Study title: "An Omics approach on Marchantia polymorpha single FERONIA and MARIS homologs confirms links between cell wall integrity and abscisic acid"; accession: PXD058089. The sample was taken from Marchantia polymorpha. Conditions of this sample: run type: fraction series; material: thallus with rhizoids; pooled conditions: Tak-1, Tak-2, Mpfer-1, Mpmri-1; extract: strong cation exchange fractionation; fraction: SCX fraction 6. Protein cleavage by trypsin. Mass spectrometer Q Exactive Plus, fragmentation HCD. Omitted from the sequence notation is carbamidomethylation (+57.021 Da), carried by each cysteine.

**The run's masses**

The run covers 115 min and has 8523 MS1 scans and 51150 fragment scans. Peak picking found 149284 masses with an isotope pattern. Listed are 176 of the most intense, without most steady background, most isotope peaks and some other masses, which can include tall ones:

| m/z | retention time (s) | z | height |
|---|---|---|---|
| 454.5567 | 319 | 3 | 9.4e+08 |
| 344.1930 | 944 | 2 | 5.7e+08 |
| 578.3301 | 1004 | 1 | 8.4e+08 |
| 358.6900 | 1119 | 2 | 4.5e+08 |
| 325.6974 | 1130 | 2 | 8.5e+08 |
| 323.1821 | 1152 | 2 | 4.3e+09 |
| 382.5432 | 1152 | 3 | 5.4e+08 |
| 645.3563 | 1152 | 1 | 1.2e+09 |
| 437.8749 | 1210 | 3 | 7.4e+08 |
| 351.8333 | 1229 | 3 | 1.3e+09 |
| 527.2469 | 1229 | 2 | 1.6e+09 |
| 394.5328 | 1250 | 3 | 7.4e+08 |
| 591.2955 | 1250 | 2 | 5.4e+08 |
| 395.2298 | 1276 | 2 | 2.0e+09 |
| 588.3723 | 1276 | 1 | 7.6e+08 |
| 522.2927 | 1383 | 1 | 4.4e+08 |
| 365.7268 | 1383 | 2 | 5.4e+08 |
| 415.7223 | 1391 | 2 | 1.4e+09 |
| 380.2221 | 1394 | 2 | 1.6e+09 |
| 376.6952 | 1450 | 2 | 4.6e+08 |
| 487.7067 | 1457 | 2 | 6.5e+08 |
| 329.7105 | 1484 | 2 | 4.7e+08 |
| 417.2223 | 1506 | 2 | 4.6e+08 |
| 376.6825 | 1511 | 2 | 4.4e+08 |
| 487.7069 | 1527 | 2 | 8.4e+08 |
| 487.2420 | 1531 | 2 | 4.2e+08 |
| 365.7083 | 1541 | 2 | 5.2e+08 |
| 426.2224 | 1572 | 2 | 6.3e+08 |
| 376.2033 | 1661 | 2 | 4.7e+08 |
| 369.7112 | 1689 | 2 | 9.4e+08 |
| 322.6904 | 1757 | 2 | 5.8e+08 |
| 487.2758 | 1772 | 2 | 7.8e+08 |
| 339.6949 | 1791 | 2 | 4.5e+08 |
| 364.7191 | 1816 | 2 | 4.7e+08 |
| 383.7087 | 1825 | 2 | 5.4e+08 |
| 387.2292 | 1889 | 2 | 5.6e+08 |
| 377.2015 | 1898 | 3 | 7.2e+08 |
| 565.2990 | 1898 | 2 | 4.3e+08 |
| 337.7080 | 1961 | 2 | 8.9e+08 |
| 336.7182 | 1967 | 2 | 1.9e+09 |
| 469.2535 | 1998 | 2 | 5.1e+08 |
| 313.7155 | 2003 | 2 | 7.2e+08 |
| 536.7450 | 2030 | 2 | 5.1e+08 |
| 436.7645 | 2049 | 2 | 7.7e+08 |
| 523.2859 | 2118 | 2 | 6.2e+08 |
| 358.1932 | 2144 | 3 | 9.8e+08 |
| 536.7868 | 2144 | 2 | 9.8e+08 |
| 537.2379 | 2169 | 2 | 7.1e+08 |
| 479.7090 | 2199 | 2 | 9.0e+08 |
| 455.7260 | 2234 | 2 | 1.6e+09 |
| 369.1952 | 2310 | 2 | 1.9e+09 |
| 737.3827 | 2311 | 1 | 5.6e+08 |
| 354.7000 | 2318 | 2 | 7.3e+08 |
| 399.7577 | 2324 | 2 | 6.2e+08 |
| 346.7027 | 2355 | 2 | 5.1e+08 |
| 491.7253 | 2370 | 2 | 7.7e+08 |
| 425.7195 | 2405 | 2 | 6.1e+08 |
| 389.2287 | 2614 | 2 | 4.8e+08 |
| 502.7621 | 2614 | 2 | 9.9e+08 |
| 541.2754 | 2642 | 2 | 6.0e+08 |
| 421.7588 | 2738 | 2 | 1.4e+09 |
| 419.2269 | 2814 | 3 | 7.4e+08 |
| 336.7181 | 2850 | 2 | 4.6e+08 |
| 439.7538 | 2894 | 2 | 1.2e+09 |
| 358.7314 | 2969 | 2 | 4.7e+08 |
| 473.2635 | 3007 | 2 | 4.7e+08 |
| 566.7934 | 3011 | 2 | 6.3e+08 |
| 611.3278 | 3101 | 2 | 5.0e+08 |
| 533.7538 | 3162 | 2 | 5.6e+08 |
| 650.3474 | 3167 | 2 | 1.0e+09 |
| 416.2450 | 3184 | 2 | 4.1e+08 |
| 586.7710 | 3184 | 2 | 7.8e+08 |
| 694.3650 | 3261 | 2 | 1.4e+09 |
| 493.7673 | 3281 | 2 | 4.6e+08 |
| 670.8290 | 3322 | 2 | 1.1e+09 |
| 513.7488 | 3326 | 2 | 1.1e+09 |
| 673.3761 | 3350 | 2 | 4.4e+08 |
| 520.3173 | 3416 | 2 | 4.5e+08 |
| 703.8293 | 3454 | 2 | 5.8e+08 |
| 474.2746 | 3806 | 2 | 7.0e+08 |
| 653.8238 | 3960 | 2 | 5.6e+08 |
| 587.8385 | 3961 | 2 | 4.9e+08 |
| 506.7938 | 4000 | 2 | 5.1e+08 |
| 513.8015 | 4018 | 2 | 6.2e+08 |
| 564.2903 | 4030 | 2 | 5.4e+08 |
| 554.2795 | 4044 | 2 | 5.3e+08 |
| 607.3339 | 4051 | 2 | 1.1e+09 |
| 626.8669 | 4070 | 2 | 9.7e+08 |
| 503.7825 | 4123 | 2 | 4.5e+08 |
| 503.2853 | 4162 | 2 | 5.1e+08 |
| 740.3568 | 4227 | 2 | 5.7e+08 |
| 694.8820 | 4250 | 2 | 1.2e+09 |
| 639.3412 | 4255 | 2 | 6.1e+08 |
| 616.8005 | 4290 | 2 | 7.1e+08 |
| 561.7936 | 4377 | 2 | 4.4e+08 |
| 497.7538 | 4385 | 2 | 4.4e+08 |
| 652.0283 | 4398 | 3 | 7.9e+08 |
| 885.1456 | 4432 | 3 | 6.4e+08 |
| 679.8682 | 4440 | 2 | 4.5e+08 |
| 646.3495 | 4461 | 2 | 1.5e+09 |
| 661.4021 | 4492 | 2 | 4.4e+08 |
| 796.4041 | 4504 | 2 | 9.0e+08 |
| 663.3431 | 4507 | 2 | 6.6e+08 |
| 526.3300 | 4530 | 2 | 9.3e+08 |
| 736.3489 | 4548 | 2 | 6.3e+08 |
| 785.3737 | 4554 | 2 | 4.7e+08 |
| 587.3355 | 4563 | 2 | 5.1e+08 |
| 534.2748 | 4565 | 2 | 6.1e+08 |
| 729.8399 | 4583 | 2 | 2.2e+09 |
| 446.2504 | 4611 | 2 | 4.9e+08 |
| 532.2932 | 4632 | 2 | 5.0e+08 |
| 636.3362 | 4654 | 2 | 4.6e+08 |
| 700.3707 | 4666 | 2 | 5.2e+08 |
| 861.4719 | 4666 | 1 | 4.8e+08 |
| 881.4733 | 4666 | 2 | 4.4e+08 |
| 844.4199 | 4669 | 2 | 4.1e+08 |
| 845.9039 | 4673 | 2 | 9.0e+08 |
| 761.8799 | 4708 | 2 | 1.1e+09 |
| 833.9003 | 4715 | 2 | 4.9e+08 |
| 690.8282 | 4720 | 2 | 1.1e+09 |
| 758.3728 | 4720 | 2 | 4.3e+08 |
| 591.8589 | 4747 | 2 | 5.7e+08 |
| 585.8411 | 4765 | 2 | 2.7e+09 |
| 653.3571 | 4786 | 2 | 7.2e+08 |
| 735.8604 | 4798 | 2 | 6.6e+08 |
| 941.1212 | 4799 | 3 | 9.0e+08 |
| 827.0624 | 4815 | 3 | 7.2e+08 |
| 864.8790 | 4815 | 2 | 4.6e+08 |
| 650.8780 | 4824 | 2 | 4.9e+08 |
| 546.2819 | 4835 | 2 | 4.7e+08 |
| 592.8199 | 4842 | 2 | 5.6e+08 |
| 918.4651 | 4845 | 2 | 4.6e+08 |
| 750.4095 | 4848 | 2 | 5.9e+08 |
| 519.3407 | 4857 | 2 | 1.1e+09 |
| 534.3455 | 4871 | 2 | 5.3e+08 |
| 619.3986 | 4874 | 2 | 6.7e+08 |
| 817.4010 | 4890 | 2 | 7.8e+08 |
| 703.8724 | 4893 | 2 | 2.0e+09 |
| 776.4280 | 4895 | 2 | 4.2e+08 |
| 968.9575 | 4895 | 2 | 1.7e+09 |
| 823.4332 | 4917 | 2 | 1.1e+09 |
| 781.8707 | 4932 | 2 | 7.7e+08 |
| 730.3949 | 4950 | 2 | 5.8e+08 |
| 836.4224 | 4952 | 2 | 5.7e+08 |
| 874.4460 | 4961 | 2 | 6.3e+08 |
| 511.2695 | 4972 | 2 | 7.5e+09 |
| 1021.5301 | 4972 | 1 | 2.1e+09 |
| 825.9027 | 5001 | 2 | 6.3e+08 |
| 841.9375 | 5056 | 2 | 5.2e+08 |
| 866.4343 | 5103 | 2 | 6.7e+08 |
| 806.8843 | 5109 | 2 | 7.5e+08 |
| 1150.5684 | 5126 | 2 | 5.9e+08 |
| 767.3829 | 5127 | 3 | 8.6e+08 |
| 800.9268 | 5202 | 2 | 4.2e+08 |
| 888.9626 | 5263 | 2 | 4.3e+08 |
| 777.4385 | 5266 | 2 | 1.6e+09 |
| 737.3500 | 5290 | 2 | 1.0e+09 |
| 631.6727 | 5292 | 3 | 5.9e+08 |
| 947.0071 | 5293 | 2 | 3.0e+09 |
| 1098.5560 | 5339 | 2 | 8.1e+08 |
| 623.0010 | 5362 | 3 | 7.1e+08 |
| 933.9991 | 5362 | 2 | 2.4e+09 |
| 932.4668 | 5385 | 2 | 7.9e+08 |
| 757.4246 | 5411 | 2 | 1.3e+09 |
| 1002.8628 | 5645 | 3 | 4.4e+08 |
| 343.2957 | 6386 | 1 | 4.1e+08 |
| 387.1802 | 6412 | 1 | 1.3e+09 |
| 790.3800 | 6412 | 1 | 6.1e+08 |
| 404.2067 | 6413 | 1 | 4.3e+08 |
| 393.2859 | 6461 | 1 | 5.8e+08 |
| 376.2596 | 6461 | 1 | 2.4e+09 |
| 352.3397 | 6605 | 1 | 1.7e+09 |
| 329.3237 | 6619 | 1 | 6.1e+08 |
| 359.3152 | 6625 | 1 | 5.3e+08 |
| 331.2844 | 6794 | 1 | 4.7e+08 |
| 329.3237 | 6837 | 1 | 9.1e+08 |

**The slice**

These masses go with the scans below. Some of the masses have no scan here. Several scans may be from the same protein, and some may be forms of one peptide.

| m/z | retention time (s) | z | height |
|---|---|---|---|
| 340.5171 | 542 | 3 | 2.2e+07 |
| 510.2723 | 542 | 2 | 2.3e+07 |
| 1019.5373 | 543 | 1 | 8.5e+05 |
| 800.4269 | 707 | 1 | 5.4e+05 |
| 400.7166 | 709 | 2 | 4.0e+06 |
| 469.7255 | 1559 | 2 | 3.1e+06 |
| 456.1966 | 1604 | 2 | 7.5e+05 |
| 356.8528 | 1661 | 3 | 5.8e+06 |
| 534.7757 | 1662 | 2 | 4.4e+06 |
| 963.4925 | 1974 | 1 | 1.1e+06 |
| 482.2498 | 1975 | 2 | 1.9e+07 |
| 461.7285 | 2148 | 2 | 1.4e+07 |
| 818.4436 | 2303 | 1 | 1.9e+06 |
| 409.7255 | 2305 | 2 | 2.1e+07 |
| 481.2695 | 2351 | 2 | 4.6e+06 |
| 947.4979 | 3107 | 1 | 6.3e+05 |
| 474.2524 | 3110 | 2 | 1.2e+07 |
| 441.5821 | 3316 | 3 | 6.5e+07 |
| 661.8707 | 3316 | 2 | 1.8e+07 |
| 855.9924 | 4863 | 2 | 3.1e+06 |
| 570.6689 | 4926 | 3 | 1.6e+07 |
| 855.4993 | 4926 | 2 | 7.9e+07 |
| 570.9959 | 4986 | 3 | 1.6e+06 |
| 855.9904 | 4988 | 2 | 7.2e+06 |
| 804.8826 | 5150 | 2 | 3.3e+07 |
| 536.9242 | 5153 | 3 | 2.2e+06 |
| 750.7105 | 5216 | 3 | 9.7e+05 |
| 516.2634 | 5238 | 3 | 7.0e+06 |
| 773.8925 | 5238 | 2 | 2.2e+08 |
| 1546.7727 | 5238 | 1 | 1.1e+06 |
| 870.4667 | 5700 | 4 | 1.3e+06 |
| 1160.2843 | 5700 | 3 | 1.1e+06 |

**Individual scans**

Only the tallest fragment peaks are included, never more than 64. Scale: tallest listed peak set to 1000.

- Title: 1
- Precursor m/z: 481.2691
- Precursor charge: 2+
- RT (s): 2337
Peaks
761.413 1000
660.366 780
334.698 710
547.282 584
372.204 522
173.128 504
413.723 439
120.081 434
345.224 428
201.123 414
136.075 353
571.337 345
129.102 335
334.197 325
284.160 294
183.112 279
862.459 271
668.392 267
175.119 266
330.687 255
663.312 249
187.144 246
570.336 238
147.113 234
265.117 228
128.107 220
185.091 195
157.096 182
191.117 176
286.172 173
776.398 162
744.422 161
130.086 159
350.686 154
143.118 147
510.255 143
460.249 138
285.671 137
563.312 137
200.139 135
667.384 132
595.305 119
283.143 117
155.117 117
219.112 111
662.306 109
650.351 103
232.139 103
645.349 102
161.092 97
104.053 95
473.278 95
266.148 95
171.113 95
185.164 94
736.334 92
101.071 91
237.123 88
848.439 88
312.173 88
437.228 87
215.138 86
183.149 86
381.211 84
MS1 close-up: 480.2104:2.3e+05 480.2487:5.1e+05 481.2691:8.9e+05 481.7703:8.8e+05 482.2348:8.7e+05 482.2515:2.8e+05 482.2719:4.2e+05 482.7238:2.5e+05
Putative peptide: LSTPSSLTR
ID confidence: 98%
Other contenders: nothing close
Peaks accounted for: 173.128 a2 | 175.119 y1 | 183.112 b2-18 | 201.123 b2 | 284.160 b3-18 | 330.687 y6^2 | 372.204 y7-18^2 | 381.211 y7^2 | 563.312 y5 | 660.366 y6 | 761.413 y7 | 848.439 y8

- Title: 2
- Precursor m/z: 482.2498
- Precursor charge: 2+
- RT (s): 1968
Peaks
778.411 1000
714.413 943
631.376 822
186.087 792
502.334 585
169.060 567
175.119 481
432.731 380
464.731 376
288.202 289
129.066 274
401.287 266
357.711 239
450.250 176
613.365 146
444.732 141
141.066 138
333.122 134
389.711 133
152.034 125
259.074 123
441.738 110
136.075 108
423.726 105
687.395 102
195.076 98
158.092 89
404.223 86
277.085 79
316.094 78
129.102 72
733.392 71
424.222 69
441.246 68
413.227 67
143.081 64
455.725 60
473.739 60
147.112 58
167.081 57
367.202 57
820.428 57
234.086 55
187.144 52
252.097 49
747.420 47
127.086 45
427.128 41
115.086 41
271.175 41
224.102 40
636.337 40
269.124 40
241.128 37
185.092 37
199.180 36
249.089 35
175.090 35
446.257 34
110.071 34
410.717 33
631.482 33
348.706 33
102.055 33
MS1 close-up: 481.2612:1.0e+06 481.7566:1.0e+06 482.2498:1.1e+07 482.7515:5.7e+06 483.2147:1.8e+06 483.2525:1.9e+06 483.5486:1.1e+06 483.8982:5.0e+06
Putative peptide: GQM[Oxidation]ETLLR
ID confidence: 99%
Other contenders: nothing close
Peaks accounted for: 102.055 immonium E | 158.092 a2 | 169.060 b2-17 | 175.119 y1 | 186.087 b2 | 249.089 int(M[Oxidation]E-28) | 259.074 int(M[Oxidation]E-18) | 269.124 b3-64 | 271.175 y2-17 | 277.085 int(M[Oxidation]E) | 288.202 y2 | 316.094 b3-17 | 333.122 b3 | 357.711 y6-64^2 | 389.711 y6^2 | 401.287 y3 | 444.732 y7-18^2 | 450.250 prec-64^2 | 473.739 prec-17^2 | 502.334 y4 | 613.365 y5-18 | 631.376 y5 | 714.413 y6-64 | 778.411 y6

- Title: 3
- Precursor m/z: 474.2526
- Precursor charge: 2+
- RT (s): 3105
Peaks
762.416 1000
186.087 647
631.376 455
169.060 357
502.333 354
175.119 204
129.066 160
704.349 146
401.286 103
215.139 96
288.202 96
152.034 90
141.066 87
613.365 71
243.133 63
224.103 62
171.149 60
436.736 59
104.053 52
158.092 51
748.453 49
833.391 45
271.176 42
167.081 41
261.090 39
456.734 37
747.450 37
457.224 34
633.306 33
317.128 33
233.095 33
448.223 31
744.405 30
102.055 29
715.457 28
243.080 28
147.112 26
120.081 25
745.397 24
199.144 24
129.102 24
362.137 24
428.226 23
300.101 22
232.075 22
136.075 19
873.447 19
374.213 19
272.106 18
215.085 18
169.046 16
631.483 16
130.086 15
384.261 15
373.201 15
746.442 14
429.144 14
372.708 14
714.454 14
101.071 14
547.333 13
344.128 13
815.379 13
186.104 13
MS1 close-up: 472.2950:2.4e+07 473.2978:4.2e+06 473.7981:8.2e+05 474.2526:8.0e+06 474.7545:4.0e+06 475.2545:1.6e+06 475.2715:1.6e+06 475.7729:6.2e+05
Compared with scan 2, the neutral mass is about 15.99 Da lighter. Recurring here: scan 2's b2, y1, y2, y3, y4 and y5. Shifted by that mass: that scan's b3 to 317.128, y6 to 762.416.
Putative peptide: GQMETLLR
ID confidence: 99%
Other contenders: nothing close
Peaks accounted for: 101.071 immonium Q | 102.055 immonium E | 104.053 immonium M | 158.092 a2 | 169.060 b2-17 | 175.119 y1 | 186.087 b2 | 215.139 int(TL) | 233.095 int(ME-28) | 243.080 int(ME-18) | 261.090 int(ME) | 271.176 y2-17 | 288.202 y2 | 300.101 b3-17 | 317.128 b3 | 344.128 int(MET-18) | 362.137 int(MET) | 372.708 y6-18^2 | 373.201 y6-17^2 | 384.261 y3-17 | 401.286 y3 | 429.144 b4-17 | 436.736 y7-18^2 | 502.333 y4 | 613.365 y5-18 | 631.376 y5 | 744.405 y6-18 | 745.397 y6-17 | 762.416 y6 | 873.447 y7-17

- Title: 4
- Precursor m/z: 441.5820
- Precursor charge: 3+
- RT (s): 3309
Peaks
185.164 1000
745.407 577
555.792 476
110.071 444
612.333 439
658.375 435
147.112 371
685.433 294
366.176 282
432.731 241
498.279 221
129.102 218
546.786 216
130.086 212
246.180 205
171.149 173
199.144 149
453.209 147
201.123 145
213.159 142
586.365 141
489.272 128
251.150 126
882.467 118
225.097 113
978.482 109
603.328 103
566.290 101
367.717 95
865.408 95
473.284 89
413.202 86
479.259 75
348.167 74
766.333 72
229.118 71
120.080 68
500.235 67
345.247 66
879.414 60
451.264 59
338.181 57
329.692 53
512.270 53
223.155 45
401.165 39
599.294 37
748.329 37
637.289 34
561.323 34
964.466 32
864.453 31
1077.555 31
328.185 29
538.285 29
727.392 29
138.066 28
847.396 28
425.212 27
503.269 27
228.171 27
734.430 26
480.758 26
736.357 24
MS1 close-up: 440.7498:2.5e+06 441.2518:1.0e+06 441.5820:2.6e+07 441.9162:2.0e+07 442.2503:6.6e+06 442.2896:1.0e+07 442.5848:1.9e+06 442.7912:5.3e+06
Putative peptide: VIDLHSPSEVVK
ID confidence: 99%
Other contenders: nothing close
Peaks accounted for: 110.071 immonium H | 129.102 y1-18 | 130.086 y1-17 | 147.112 y1 | 171.149 int(VV-28) | 185.164 a2 | 199.144 int(VV) | 201.123 int(ID-28) | 213.159 b2 | 223.155 int(LH-28) | 225.097 int(HS) | 228.171 y2-18 | 229.118 int(ID) | 246.180 y2 | 251.150 int(LH) | 328.185 b3 | 329.692 y6^2 | 338.181 int(LHS) | 345.247 y3 | 366.176 int(DLH) | 401.165 int(SPSE) | 413.202 int(PSEV) | 432.731 y8-18^2 | 453.209 int(DLHS) | 479.259 int(IDLH) | 489.272 y9-18^2 | 498.279 y9^2 | 512.270 int(PSEVV) | 546.786 y10-18^2 | 555.792 y10^2 | 561.323 y5 | 603.328 y11-18^2 | 612.333 y11^2 | 658.375 y6 | 727.392 y7-18 | 745.407 y7 | 864.453 y8-18 | 882.467 y8 | 978.482 b9 | 1077.555 b10

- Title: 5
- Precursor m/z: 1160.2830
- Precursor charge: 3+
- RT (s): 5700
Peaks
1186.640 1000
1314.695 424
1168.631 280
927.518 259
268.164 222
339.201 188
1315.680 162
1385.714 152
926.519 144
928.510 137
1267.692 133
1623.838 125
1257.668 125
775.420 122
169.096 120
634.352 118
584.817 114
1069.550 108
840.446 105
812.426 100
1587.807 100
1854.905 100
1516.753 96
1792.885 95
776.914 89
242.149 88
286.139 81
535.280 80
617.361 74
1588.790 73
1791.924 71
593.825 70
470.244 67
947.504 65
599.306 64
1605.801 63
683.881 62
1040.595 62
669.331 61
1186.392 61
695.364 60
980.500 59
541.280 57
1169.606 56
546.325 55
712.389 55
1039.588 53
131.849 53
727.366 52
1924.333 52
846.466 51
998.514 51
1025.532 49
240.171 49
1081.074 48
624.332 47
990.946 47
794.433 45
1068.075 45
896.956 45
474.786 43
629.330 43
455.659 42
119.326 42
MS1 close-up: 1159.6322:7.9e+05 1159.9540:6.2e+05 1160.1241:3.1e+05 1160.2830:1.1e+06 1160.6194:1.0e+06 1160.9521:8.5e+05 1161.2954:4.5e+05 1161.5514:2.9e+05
Putative peptide: LQAQSALQSAAVVVEGAPAVAMAGAPAATASAAAQSIK at M+1
ID confidence: 99%
Other contenders: nothing close
Peaks accounted for: 169.096 int(AP) | 242.149 b2 | 268.164 int(PAV) | 286.139 int(VEG) | 339.201 int(APAV) | 546.325 y5 | 584.817 y13-18^2 | 593.825 y13^2 | 599.306 b6 | 617.361 y6 | 629.330 y14^2 | 695.364 b7-17 | 712.389 b7 | 775.420 y8 | 840.446 b8 | 846.466 y9 | 947.504 y10 | 980.500 b10-18 | 998.514 b10 | 1069.550 b11 | 1168.631 b12 | 1169.606 y13-17 | 1186.640 y13 | 1257.668 y14 | 1267.692 b13 | 1314.695 y15 | 1385.714 y16 | 1516.753 y17 | 1587.807 y18 | 1623.838 b17 | 1791.924 b19

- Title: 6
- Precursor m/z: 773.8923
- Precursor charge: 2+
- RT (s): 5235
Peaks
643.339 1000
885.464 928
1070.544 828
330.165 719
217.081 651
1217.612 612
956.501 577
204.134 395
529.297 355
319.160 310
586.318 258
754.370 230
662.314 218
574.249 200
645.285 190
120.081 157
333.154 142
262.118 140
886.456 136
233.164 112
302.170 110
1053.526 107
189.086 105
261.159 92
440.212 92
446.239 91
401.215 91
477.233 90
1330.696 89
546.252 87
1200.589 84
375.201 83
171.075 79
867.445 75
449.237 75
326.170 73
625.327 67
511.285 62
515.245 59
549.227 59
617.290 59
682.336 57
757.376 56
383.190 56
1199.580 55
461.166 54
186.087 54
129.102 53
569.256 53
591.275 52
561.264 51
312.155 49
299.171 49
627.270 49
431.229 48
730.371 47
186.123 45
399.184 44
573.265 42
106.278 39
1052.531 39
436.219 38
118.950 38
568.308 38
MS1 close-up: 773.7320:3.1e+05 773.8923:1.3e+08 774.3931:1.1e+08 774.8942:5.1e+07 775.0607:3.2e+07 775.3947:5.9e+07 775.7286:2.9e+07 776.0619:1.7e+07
Putative peptide: TDIFNALEGGPLDGK
ID confidence: 99%
Other contenders: nothing close
Peaks accounted for: 120.081 immonium F | 129.102 y1-18 | 186.087 int(NA) | 186.123 y2-18 | 189.086 a2 | 204.134 y2 | 217.081 b2 | 233.164 int(IF-28) | 261.159 int(IF) | 262.118 int(FN) | 299.171 int(NAL) | 302.170 a3 | 312.155 b3-18 | 319.160 y3 | 326.170 int(PLD) | 330.165 b3 | 333.154 int(FNA) | 375.201 int(IFN) | 383.190 int(GPLD) | 446.239 int(IFNA) | 449.237 a4 | 477.233 b4 | 511.285 y5-18 | 529.297 y5 | 568.308 y6-18 | 573.265 b5-18 | 574.249 b5-17 | 586.318 y6 | 591.275 b5 | 625.327 y7-18 | 643.339 y7 | 645.285 b6-17 | 662.314 b6 | 754.370 y8-18 | 885.464 y9 | 956.501 y10 | 1052.531 y11-18 | 1053.526 y11-17 | 1070.544 y11 | 1200.589 y12-17 | 1217.612 y12 | 1330.696 y13

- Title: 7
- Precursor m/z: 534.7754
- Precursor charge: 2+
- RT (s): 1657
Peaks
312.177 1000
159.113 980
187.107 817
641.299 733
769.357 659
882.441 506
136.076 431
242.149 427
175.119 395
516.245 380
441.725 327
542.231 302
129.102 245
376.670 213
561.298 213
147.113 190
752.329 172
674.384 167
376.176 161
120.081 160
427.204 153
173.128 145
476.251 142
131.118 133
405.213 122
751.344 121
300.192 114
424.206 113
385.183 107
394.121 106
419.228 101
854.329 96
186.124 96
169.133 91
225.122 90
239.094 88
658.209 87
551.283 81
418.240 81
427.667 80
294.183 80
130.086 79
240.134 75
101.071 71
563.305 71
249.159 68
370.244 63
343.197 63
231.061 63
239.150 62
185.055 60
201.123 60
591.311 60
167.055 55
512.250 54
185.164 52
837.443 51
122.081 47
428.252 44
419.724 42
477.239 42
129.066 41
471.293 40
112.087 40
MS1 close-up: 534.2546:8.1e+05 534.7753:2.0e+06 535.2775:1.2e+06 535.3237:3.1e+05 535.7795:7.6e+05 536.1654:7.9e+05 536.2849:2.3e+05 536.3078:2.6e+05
Putative peptide: SVIQVDDHR
ID confidence: 99%
Other contenders: nothing close
Peaks accounted for: 101.071 immonium Q | 112.087 immonium R-17 | 159.113 a2 | 175.119 y1 | 187.107 b2 | 231.061 int(DD) | 242.149 int(IQ) | 300.192 b3 | 312.177 y2 | 376.176 y6-18^2 | 376.670 y6-17^2 | 385.183 y6^2 | 427.204 y3 | 428.252 b4 | 441.725 y7^2 | 542.231 y4 | 641.299 y5 | 751.344 y6-18 | 752.329 y6-17 | 769.357 y6 | 882.441 y7

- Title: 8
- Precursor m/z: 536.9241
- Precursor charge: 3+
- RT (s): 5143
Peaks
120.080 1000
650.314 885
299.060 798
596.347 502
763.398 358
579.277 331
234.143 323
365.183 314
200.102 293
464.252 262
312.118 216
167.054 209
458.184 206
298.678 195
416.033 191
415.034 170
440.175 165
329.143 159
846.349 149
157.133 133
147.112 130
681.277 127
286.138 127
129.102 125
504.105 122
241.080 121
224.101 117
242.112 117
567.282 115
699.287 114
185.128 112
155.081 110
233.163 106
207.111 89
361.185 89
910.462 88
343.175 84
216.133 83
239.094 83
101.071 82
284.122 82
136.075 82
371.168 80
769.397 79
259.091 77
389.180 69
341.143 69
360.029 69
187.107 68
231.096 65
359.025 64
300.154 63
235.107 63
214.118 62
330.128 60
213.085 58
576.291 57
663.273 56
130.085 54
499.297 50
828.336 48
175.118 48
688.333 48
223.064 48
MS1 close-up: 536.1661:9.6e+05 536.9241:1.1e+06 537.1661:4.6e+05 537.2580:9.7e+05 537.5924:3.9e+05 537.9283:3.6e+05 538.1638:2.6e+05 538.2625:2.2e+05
Putative peptide: EEAQPGSFLADVMSK
ID confidence: 99%
Other contenders: nothing close
Peaks accounted for: 101.071 immonium Q | 120.080 immonium F | 129.102 y1-18 | 130.085 y1-17 | 147.112 y1 | 155.081 int(PG) | 157.133 int(LA-28) | 185.128 int(LA) | 200.102 int(AQ) | 207.111 int(SF-28) | 216.133 y2-18 | 224.101 int(PGS-18) | 231.096 a2 | 234.143 y2 | 235.107 int(SF) | 241.080 b2-18 | 242.112 int(PGS) | 259.091 b2 | 286.138 int(ADV) | 300.154 int(LAD) | 312.118 b3-18 | 329.143 int(EAQ) | 330.128 b3 | 365.183 y3 | 389.180 int(PGSF) | 440.175 b4-18 | 458.184 b4 | 464.252 y4 | 567.282 y11-18^2 | 576.291 y11^2 | 579.277 y5 | 650.314 y6 | 681.277 b7-18 | 699.287 b7 | 763.398 y7 | 910.462 y8

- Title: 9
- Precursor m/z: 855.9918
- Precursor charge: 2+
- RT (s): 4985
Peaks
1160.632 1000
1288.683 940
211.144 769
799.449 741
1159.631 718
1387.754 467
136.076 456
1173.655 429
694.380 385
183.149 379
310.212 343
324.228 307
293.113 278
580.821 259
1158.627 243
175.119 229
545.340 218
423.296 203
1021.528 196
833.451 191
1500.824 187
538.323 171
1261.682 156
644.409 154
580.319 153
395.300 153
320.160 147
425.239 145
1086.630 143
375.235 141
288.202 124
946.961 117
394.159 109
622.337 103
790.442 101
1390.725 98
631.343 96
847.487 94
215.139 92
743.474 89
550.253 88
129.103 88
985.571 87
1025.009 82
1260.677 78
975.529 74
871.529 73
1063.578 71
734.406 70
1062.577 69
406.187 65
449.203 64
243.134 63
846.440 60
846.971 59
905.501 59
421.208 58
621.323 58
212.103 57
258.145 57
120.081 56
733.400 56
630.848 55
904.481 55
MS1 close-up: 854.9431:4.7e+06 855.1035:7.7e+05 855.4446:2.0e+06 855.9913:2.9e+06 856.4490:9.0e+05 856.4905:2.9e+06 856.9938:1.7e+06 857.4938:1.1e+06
Putative peptide: IPIVN[Deamidated]STNQVVGIVTR
ID confidence: 99%
Other contenders: nothing close
Peaks accounted for: 175.119 y1 | 183.149 a2 | 211.144 b2 | 310.212 int(PIV) | 324.228 b3 | 375.235 y3 | 395.300 a4 | 423.296 b4 | 425.239 int(PIVN[Deamidated]) | 538.323 b5 | 545.340 y5 | 644.409 y6 | 694.380 y13^2 | 743.474 y7 | 790.442 y15-18^2 | 799.449 y15^2 | 871.529 y8 | 985.571 y9 | 1086.630 y10 | 1173.655 y11 | 1288.683 y12 | 1387.754 y13 | 1500.824 y14

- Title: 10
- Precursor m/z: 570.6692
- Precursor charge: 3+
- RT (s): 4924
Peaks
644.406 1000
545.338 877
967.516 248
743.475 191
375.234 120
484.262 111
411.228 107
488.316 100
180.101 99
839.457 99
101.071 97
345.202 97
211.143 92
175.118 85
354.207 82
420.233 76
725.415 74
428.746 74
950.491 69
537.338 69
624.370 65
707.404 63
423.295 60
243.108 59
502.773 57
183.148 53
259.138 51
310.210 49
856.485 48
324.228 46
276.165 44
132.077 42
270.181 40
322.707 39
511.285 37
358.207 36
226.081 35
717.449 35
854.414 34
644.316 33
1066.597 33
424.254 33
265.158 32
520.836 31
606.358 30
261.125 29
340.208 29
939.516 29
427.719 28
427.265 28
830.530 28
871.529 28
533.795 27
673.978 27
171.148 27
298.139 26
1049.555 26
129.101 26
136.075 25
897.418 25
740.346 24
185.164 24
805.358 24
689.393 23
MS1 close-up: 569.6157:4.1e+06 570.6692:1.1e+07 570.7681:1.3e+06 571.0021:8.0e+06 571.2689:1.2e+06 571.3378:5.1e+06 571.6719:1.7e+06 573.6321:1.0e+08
Compared with scan 9, the neutral mass is about 0.98 Da lighter. Recurring here: that scan's b3, b4, y1, y3, y5, y6, y7 and y8. Moved by the same mass: that scan's b5 to 537.338.
Putative peptide: IPIVNSTNQVVGIVTR
ID confidence: 98%
Other contenders: nothing close
Peaks accounted for: 101.071 immonium Q | 175.118 y1 | 183.148 a2 | 211.143 b2 | 243.108 int(NQ) | 259.138 y2-17 | 270.181 int(VGI) | 276.165 y2 | 310.210 int(PIV) | 322.707 y6^2 | 324.228 b3 | 358.207 y3-17 | 375.234 y3 | 423.295 b4 | 424.254 int(PIVN) | 427.265 y8-18^2 | 488.316 y4 | 511.285 int(PIVNS) | 537.338 b5 | 545.338 y5 | 606.358 b6-18 | 624.370 b6 | 644.406 y6 | 707.404 b7-18 | 725.415 b7 | 743.475 y7 | 839.457 b8 | 871.529 y8 | 939.516 a9 | 950.491 b9-17 | 967.516 b9 | 1049.555 b10-17

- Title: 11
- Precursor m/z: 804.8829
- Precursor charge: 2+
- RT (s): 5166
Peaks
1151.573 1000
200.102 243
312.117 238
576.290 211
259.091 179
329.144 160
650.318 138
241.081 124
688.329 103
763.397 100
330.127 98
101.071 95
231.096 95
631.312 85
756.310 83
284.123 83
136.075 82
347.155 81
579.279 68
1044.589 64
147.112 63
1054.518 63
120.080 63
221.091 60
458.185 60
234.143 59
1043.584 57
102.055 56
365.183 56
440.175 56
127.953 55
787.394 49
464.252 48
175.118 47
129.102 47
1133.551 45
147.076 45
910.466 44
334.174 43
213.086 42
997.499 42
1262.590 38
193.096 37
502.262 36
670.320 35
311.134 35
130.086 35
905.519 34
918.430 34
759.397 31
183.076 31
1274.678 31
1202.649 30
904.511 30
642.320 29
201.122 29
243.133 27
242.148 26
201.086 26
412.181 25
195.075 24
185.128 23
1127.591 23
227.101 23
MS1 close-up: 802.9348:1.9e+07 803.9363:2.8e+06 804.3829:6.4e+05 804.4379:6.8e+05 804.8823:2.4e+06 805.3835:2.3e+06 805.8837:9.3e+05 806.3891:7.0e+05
Same neutral mass as scan 8, in a different charge state and at about the same time. Recurring here: that scan's y2, y3, y4, y5, y6, y7, y8 and y11^2.
Putative peptide: EEAQPGSFLADVMSK
ID confidence: 99%
Other contenders: nothing close
Peaks accounted for: 101.071 immonium Q | 102.055 a1 | 120.080 immonium F | 129.102 y1-18 | 130.086 y1-17 | 147.112 y1 | 183.076 int(EA-18) | 185.128 int(LA) | 200.102 int(AQ) | 201.086 int(EA) | 231.096 a2 | 234.143 y2 | 241.081 b2-18 | 259.091 b2 | 311.134 int(EAQ-18) | 312.117 b3-18 | 329.144 int(EAQ) | 330.127 b3 | 365.183 y3 | 440.175 b4-18 | 458.185 b4 | 464.252 y4 | 502.262 int(PGSFL) | 576.290 y11^2 | 579.279 y5 | 631.312 y12-18^2 | 650.318 y6 | 763.397 y7 | 910.466 y8 | 997.499 y9 | 1054.518 y10 | 1133.551 y11-18 | 1151.573 y11

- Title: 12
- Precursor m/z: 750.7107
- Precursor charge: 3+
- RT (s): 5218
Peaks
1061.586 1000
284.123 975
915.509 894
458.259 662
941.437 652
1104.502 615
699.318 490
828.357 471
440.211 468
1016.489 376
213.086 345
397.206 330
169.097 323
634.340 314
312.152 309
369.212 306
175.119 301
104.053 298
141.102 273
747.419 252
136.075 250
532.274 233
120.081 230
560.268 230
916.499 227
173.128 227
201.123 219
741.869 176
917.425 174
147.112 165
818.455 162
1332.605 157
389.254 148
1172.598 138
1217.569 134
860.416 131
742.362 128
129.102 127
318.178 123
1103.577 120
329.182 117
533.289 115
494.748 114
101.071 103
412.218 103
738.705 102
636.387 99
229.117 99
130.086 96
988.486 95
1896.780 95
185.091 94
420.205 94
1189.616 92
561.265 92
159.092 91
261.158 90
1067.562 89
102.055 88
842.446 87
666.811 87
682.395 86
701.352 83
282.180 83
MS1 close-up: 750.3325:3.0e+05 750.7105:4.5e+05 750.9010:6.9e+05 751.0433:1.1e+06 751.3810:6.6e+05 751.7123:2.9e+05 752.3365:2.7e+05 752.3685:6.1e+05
Putative peptide: DGDSSLVKDVMSTPAITLSADK
ID confidence: 90%
Other contenders: nothing close
Peaks accounted for: 104.053 immonium M | 129.102 y1-18 | 130.086 y1-17 | 147.112 y1 | 282.180 int(PAI) | 420.205 y4 | 458.259 y9^2 | 533.289 y5 | 634.340 y6 | 747.419 y7 | 818.455 y8 | 915.509 y9 | 917.425 b9 | 988.486 a10 | 1016.489 b10 | 1103.577 y11

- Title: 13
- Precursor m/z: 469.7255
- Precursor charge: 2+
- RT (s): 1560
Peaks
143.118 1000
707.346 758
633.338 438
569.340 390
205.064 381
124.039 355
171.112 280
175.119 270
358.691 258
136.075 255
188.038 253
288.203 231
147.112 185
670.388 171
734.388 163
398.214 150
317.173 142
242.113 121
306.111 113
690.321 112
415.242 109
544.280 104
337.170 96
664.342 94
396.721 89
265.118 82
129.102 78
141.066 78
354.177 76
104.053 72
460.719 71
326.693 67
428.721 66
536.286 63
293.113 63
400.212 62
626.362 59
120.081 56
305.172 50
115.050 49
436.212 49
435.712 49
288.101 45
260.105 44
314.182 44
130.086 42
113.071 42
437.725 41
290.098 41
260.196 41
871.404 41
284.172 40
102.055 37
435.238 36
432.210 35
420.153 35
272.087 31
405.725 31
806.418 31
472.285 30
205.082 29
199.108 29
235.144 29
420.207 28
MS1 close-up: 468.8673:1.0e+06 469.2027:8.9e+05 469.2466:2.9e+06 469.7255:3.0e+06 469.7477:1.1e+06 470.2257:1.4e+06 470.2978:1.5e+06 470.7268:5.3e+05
Putative peptide: GM[Oxidation]TPTLM[Oxidation]R
ID confidence: 99%
Other contenders: nothing close
Peaks accounted for: 104.053 immonium M | 141.066 b2-64 | 175.119 y1 | 205.064 b2 | 242.113 b3-64 | 288.101 b3-18 | 306.111 b3 | 317.173 y5^2 | 358.691 y6-18^2 | 432.210 y7-18^2 | 435.238 y3 | 437.725 prec-64^2 | 460.719 prec-18^2 | 472.285 y4-64 | 536.286 y4 | 569.340 y5-64 | 633.338 y5 | 670.388 y6-64 | 734.388 y6

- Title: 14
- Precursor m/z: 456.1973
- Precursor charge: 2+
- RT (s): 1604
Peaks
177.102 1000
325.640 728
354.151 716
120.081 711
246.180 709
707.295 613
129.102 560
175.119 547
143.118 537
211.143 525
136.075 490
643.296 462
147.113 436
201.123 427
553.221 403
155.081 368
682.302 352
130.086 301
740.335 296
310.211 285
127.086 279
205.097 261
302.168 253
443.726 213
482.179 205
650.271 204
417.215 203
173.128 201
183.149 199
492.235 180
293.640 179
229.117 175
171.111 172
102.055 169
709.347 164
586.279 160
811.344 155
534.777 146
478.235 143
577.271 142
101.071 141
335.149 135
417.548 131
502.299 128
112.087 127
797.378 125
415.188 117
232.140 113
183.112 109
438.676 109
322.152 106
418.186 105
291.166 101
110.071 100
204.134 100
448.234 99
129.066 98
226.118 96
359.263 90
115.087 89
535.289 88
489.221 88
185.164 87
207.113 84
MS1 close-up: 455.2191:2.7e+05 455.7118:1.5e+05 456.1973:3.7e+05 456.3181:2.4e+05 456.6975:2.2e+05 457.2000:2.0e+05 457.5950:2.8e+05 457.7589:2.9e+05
Putative peptide: GFGPAM[Oxidation]CR
ID confidence: 99%
Other contenders: nothing close
Peaks accounted for: 112.087 immonium R-17 | 120.081 immonium F | 175.119 y1 | 177.102 a2 | 205.097 b2 | 226.118 int(GPA) | 293.640 y5-64^2 | 322.152 y6-64^2 | 325.640 y5^2 | 335.149 y2 | 354.151 y6^2 | 418.186 y3-64 | 482.179 y3 | 489.221 y4-64 | 553.221 y4 | 586.279 y5-64 | 643.296 y6-64 | 650.271 y5 | 707.295 y6

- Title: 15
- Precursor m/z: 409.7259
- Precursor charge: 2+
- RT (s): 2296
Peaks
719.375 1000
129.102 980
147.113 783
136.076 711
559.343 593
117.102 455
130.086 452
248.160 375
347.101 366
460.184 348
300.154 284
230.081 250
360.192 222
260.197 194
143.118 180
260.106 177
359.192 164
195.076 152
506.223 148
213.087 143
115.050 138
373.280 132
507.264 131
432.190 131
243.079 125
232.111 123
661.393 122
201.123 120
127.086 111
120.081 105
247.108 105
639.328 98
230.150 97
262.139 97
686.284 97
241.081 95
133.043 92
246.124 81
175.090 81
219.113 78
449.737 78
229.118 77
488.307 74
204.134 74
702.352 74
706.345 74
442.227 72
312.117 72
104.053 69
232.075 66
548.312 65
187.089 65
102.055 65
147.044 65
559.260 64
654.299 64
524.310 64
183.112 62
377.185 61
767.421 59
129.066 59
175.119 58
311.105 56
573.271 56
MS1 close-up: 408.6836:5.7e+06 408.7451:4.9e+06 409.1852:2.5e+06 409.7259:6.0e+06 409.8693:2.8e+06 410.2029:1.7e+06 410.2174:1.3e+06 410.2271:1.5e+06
Putative peptide: VCADLIK
ID confidence: 99%
Other contenders: nothing close
Peaks accounted for: 129.102 y1-18 | 130.086 y1-17 | 133.043 immonium C(cam) | 147.113 y1 | 232.111 a2 | 260.106 b2 | 260.197 y2 | 300.154 int(ADL) | 347.101 int(CAD) | 360.192 y6^2 | 373.280 y3 | 460.184 int(CADL) | 488.307 y4 | 559.260 b5 | 559.343 y5 | 702.352 y6-17 | 719.375 y6

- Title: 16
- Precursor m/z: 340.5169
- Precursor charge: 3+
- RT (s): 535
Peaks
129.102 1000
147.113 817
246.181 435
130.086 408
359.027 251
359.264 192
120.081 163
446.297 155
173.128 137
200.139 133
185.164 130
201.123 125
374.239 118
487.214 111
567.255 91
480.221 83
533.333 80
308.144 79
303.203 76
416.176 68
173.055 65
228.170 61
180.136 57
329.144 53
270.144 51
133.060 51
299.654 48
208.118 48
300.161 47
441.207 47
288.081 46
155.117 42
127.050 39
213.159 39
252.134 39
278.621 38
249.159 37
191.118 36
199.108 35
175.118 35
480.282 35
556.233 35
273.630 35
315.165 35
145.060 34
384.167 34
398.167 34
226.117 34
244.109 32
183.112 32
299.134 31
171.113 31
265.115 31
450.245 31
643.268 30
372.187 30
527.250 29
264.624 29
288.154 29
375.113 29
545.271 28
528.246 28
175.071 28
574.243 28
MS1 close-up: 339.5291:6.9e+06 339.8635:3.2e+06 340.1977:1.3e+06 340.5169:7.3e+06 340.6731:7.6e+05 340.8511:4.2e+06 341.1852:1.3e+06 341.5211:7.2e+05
Putative peptide: AKDGDSSLVK
ID confidence: 99%
Other contenders: nothing close
Peaks accounted for: 129.102 y1-18 | 130.086 y1-17 | 145.060 int(DG-28) | 147.113 y1 | 173.055 int(DG) | 173.128 int(SL-28) | 175.071 int(SS) | 180.136 y3^2 | 183.112 b2-17 | 185.164 int(LV-28) | 200.139 b2 | 201.123 int(SL) | 213.159 int(LV) | 228.170 y2-18 | 244.109 b5^2 | 246.181 y2 | 270.144 int(SSL-18) | 278.621 b6-18^2 | 288.081 int(DGD) | 288.154 int(SSL) | 315.165 b3 | 359.264 y3 | 372.187 b4 | 375.113 int(DGDS) | 416.176 int(KDGD) | 446.297 y4 | 487.214 b5 | 533.333 y5 | 556.233 b6-18 | 574.243 b6 | 643.268 b7-18

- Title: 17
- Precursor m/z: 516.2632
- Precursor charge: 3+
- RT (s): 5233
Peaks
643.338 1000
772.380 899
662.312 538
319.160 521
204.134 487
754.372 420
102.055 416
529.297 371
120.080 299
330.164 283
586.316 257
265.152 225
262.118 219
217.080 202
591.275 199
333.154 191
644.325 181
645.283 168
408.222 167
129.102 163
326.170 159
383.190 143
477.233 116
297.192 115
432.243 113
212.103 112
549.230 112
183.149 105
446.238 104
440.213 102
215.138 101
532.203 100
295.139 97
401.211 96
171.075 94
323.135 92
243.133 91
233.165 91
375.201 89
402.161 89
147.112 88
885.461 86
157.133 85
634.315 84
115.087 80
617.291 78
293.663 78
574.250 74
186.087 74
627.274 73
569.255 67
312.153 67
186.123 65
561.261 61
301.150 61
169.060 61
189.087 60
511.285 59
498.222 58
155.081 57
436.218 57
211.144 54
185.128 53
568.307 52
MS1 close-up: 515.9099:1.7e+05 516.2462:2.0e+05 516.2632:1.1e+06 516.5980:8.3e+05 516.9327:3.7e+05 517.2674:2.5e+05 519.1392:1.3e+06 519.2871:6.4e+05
The same neutral mass as scan 6, at another charge and at about the same time. The peaks in common include that scan's b5, b6, y2, y3, y5, y6, y7 and y9.
Putative peptide: TDIFNALEGGPLDGK
ID confidence: 99%
Other contenders: nothing close
Peaks accounted for: 102.055 immonium E | 120.080 immonium F | 129.102 y1-18 | 147.112 y1 | 155.081 int(GP) | 157.133 int(AL-28) | 183.149 int(PL-28) | 185.128 int(AL) | 186.087 int(NA) | 186.123 y2-18 | 189.087 a2 | 204.134 y2 | 211.144 int(PL) | 212.103 int(GGP) | 215.138 int(LE-28) | 217.080 b2 | 243.133 int(LE) | 262.118 int(FN) | 265.152 y5^2 | 293.663 y6^2 | 301.150 y3-18 | 312.153 b3-18 | 319.160 y3 | 326.170 int(PLD) | 330.164 b3 | 333.154 int(FNA) | 375.201 int(IFN) | 383.190 int(GPLD) | 432.243 y4 | 446.238 int(IFNA) | 477.233 b4 | 511.285 y5-18 | 529.297 y5 | 568.307 y6-18 | 574.250 b5-17 | 586.316 y6 | 591.275 b5 | 634.315 a6 | 643.338 y7 | 645.283 b6-17 | 662.312 b6 | 754.372 y8-18 | 772.380 y8 | 885.461 y9

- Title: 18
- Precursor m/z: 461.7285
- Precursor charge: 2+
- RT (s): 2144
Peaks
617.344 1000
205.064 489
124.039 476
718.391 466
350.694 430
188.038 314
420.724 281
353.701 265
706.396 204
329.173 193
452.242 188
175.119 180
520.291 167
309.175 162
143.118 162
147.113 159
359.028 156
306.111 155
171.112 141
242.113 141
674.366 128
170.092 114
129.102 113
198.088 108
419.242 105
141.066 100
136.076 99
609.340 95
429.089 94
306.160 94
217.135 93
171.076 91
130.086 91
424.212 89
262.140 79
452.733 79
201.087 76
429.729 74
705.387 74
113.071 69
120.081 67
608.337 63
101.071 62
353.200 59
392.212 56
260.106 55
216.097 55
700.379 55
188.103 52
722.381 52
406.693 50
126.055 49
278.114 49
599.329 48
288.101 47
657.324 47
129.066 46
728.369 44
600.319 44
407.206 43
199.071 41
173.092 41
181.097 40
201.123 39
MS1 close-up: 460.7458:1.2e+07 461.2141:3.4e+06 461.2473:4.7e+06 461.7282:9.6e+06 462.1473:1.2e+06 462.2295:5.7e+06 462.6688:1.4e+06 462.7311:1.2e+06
Compared with scan 13, this peptide measures about 15.99 Da lighter. Recurring here: that scan's b2, b3 and y1. Moved by the same mass, divided by the ion's charge: scan 13's y3 to 419.242, y4 to 520.291, y5 to 617.344, y5^2 to 309.175, y6 to 718.391.
Putative peptide: GM[Oxidation]TPTLMR
ID confidence: 99%
Other contenders: nothing close
Peaks accounted for: 141.066 b2-64 | 175.119 y1 | 205.064 b2 | 242.113 b3-64 | 278.114 a3 | 288.101 b3-18 | 306.111 b3 | 306.160 y2 | 309.175 y5^2 | 350.694 y6-18^2 | 419.242 y3 | 424.212 y7-18^2 | 429.729 prec-64^2 | 520.291 y4 | 599.329 y5-18 | 600.319 y5-17 | 617.344 y5 | 700.379 y6-18 | 718.391 y6

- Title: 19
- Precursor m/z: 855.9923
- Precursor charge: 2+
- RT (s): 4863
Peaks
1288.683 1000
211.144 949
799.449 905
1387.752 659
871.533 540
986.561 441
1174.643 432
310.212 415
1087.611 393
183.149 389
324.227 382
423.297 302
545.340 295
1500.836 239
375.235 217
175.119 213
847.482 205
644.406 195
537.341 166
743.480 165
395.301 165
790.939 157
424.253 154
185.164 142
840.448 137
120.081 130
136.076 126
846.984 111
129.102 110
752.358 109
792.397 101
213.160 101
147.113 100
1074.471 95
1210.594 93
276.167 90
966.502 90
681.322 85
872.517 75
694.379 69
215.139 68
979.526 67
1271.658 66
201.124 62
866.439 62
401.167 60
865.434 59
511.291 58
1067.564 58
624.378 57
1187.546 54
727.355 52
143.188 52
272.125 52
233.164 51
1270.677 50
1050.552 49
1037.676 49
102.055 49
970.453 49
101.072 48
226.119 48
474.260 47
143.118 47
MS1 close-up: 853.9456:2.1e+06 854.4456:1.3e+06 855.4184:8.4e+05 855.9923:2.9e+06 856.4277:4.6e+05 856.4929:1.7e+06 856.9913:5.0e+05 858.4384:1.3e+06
The same precursor as scan 9, but 2 min earlier. A modification may sit on another residue here, which would move the fragments between the two sites. The peaks in common include scan 9's y6, y7, y8, y12, y13, y13^2, y14 and y15^2.
Putative peptide: IPIVNSTN[Deamidated]QVVGIVTR
ID confidence: 98%
Other contenders: nothing close
Peaks accounted for: 101.072 immonium Q | 175.119 y1 | 183.149 a2 | 185.164 int(IV-28) | 201.124 int(VT) | 211.144 b2 | 213.160 int(IV) | 276.167 y2 | 310.212 int(PIV) | 324.227 b3 | 375.235 y3 | 395.301 a4 | 423.297 b4 | 424.253 int(PIVN) | 511.291 int(PIVNS) | 537.341 b5 | 545.340 y5 | 644.406 y6 | 694.379 y13^2 | 743.480 y7 | 790.939 y15-17^2 | 799.449 y15^2 | 840.448 b8 | 846.984 prec-18^2 | 847.482 prec-17^2 | 871.533 y8 | 986.561 y9 | 1050.552 b10-17 | 1067.564 b10 | 1087.611 y10 | 1174.643 y11 | 1270.677 y12-18 | 1271.658 y12-17 | 1288.683 y12 | 1387.752 y13 | 1500.836 y14

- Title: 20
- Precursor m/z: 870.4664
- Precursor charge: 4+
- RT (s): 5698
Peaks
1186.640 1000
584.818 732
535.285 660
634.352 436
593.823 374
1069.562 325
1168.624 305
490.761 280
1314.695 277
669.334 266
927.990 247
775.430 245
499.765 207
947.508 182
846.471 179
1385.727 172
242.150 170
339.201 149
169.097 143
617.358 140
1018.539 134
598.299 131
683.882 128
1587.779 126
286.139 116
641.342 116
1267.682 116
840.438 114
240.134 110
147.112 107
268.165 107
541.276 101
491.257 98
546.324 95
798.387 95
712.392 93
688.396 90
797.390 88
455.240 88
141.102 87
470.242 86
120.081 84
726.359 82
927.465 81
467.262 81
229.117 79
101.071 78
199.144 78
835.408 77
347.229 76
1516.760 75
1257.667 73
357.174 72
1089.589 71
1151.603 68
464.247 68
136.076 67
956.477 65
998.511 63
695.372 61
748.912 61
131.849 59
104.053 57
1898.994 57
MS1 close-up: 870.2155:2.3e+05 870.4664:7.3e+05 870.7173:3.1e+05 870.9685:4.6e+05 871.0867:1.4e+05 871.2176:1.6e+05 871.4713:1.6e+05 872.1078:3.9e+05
Putative peptide: LQAQSALQSAAVVVEGAPAVAMAGAPAATASAAAQSIK at M+1
ID confidence: 99%
Other contenders: nothing close
Peaks accounted for: 101.071 immonium Q | 104.053 immonium M | 141.102 int(AP-28) | 147.112 y1 | 169.097 int(AP) | 199.144 int(VV) | 229.117 int(VE) | 240.134 int(APA) | 242.150 b2 | 268.165 int(PAV) | 286.139 int(VEG) | 339.201 int(APAV) | 347.229 y3 | 357.174 int(VEGA) | 470.242 int(PAVAM) | 541.276 int(PAVAMA) | 546.324 y5 | 584.818 y13-18^2 | 593.823 y13^2 | 617.358 y6 | 688.396 y7 | 695.372 b7-17 | 712.392 b7 | 775.430 y8 | 846.471 y9 | 927.990 y21^2 | 947.508 y10 | 998.511 b10 | 1018.539 y11 | 1069.562 b11 | 1089.589 y12 | 1151.603 b12-17 | 1168.624 b12 | 1186.640 y13 | 1257.667 y14 | 1267.682 b13 | 1314.695 y15 | 1385.727 y16 | 1516.760 y17

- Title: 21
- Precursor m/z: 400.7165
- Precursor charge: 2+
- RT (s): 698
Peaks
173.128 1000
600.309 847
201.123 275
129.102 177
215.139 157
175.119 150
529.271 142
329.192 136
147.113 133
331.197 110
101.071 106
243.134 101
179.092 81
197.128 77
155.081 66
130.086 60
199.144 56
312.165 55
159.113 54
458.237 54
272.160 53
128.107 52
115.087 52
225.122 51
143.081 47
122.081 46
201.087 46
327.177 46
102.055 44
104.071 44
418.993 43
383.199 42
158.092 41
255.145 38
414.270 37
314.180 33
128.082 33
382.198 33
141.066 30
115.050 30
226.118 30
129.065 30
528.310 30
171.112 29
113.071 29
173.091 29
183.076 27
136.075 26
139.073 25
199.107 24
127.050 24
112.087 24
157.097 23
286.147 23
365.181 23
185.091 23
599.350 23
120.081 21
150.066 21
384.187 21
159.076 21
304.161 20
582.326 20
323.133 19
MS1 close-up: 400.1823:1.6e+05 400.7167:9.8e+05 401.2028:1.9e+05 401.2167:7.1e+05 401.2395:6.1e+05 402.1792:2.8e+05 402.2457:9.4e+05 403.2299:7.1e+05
Putative peptide: TVAAEGPR
ID confidence: 99%
Other contenders: nothing close
Peaks accounted for: 102.055 immonium E | 112.087 immonium R-17 | 115.087 int(AA-28) | 143.081 int(AA) | 155.081 int(GP) | 158.092 y1-17 | 171.112 int(VA) | 173.091 int(AE-28) | 173.128 a2 | 175.119 y1 | 183.076 int(AE-18) | 201.087 int(AE) | 201.123 b2 | 255.145 y2-17 | 272.160 b3 | 312.165 y3-17 | 329.192 y3 | 458.237 y4 | 600.309 y6

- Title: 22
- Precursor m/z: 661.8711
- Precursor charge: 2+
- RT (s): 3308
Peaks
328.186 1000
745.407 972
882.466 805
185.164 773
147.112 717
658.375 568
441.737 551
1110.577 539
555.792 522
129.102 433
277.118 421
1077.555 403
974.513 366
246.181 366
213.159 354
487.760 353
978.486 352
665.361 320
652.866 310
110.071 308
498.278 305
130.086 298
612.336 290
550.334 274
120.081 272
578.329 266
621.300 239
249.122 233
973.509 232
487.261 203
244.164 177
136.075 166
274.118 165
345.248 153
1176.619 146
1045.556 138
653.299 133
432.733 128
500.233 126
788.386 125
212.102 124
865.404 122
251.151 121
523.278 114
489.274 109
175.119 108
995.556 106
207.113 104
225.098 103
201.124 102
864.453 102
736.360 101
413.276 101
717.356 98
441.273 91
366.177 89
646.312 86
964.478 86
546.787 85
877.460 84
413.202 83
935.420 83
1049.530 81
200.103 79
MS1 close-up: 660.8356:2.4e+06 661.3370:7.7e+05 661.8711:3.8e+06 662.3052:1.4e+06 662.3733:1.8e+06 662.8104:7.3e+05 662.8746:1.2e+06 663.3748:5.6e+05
The same neutral mass as scan 4, in a different charge state and at about the same time. Recurring here: scan 4's y2, y3, y6, y7, y8, y9^2, y10^2 and y11^2.
Putative peptide: VIDLHSPSEVVK
ID confidence: 99%
Other contenders: nothing close
Peaks accounted for: 110.071 immonium H | 129.102 y1-18 | 130.086 y1-17 | 147.112 y1 | 185.164 a2 | 213.159 b2 | 225.098 int(HS) | 246.181 y2 | 251.151 int(LH) | 328.186 b3 | 345.248 y3 | 366.177 int(DLH) | 413.202 int(PSEV) | 413.276 a4 | 432.733 y8-18^2 | 441.273 b4 | 441.737 y8^2 | 489.274 y9-18^2 | 498.278 y9^2 | 546.787 y10-18^2 | 550.334 a5 | 555.792 y10^2 | 578.329 b5 | 612.336 y11^2 | 652.866 prec-18^2 | 658.375 y6 | 665.361 b6 | 745.407 y7 | 864.453 y8-18 | 882.466 y8 | 978.486 b9 | 995.556 y9 | 1077.555 b10 | 1110.577 y10 | 1176.619 b11

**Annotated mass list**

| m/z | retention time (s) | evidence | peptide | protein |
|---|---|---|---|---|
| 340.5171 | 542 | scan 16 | AKDGDSSLVK | CBS domain-containing protein (A0A2R6X4Q1) |
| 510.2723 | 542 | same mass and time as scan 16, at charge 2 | AKDGDSSLVK | CBS domain-containing protein (A0A2R6X4Q1) |
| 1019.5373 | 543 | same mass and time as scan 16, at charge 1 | AKDGDSSLVK | CBS domain-containing protein (A0A2R6X4Q1) |
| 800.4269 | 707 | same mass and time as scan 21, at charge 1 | TVAAEGPR | Mitochondrial carnitine/acylcarnitine carrier-like protein (A0AAF6C0K1) |
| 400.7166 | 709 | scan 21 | TVAAEGPR | Mitochondrial carnitine/acylcarnitine carrier-like protein (A0AAF6C0K1) |
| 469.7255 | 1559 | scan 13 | GM[Oxidation]TPTLM[Oxidation]R | Mitochondrial carnitine/acylcarnitine carrier-like protein (A0AAF6C0K1) |
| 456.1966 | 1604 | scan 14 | GFGPAM[Oxidation]CR | Mitochondrial carnitine/acylcarnitine carrier-like protein (A0AAF6C0K1) |
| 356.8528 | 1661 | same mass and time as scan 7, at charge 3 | SVIQVDDHR | Mitochondrial carnitine/acylcarnitine carrier-like protein (A0AAF6C0K1) |
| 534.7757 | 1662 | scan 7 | SVIQVDDHR | Mitochondrial carnitine/acylcarnitine carrier-like protein (A0AAF6C0K1) |
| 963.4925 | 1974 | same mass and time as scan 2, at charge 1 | GQM[Oxidation]ETLLR | Mitochondrial carnitine/acylcarnitine carrier-like protein (A0AAF6C0K1) |
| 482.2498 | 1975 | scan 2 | GQM[Oxidation]ETLLR | Mitochondrial carnitine/acylcarnitine carrier-like protein (A0AAF6C0K1) |
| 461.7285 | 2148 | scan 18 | GM[Oxidation]TPTLMR | Mitochondrial carnitine/acylcarnitine carrier-like protein (A0AAF6C0K1) |
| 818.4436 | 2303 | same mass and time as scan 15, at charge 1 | VCADLIK | Small ribosomal subunit protein uS10 domain-containing protein (A0A176WMR4) |
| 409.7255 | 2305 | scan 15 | VCADLIK | Small ribosomal subunit protein uS10 domain-containing protein (A0A176WMR4) |
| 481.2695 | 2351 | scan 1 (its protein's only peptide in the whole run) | LSTPSSLTR | non-specific serine/threonine protein kinase (A0A176WAL4) (rests on one peptide) |
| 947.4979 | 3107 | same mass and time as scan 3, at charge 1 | GQMETLLR | Mitochondrial carnitine/acylcarnitine carrier-like protein (A0AAF6C0K1) |
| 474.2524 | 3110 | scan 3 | GQMETLLR | Mitochondrial carnitine/acylcarnitine carrier-like protein (A0AAF6C0K1) |
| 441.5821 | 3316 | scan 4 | VIDLHSPSEVVK | Small ribosomal subunit protein uS10 domain-containing protein (A0A176WMR4) |
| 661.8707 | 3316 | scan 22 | VIDLHSPSEVVK | Small ribosomal subunit protein uS10 domain-containing protein (A0A176WMR4) |
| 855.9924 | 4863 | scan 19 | IPIVNSTN[Deamidated]QVVGIVTR | CBS domain-containing protein (A0A2R6X4Q1) |
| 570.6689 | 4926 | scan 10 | IPIVNSTNQVVGIVTR | CBS domain-containing protein (A0A2R6X4Q1) |
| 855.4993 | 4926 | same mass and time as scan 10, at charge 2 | IPIVNSTNQVVGIVTR | CBS domain-containing protein (A0A2R6X4Q1) |
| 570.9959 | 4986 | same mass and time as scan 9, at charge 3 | IPIVN[Deamidated]STNQVVGIVTR | CBS domain-containing protein (A0A2R6X4Q1) |
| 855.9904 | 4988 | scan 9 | IPIVN[Deamidated]STNQVVGIVTR | CBS domain-containing protein (A0A2R6X4Q1) |
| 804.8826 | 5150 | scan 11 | EEAQPGSFLADVMSK | CBS domain-containing protein (A0A2R6X4Q1) |
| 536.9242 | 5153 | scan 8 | EEAQPGSFLADVMSK | CBS domain-containing protein (A0A2R6X4Q1) |
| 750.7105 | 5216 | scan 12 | DGDSSLVKDVMSTPAITLSADK | CBS domain-containing protein (A0A2R6X4Q1) |
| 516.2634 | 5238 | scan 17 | TDIFNALEGGPLDGK | CBS domain-containing protein (A0A2R6X4Q1) |
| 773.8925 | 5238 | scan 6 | TDIFNALEGGPLDGK | CBS domain-containing protein (A0A2R6X4Q1) |
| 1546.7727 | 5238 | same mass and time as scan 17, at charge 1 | TDIFNALEGGPLDGK | CBS domain-containing protein (A0A2R6X4Q1) |
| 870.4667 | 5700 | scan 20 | LQAQSALQSAAVVVEGAPAVAMAGAPAATASAAAQSIK at M+1 | Mitochondrial carnitine/acylcarnitine carrier-like protein (A0AAF6C0K1) |
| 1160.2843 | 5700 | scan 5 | LQAQSALQSAAVVVEGAPAVAMAGAPAATASAAAQSIK at M+1 | Mitochondrial carnitine/acylcarnitine carrier-like protein (A0AAF6C0K1) |

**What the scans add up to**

- Scans 2, 3, 5, 7, 13, 14, 18, 20 and 21: 6 peptides of Mitochondrial carnitine/acylcarnitine carrier-like protein (Mp_7g16920, A0AAF6C0K1). These scans cover residues 56-63, 88-95, 132-169, 193-200, 256-264 and 290-297 of its 317 residues.
- Scans 4, 15 and 22: 2 peptides of Small ribosomal subunit protein uS10 domain-containing protein (AXG93_601s1130, A0A176WMR4). These scans cover residues 39-45 and 92-103 of its 254 residues.
- Scans 6, 8, 9, 10, 11, 12, 16, 17 and 19: 5 peptides of CBS domain-containing protein (MARPO_0036s0073, A0A2R6X4Q1). These scans cover residues 113-127, 172-195 and 212-242 of its 242 residues.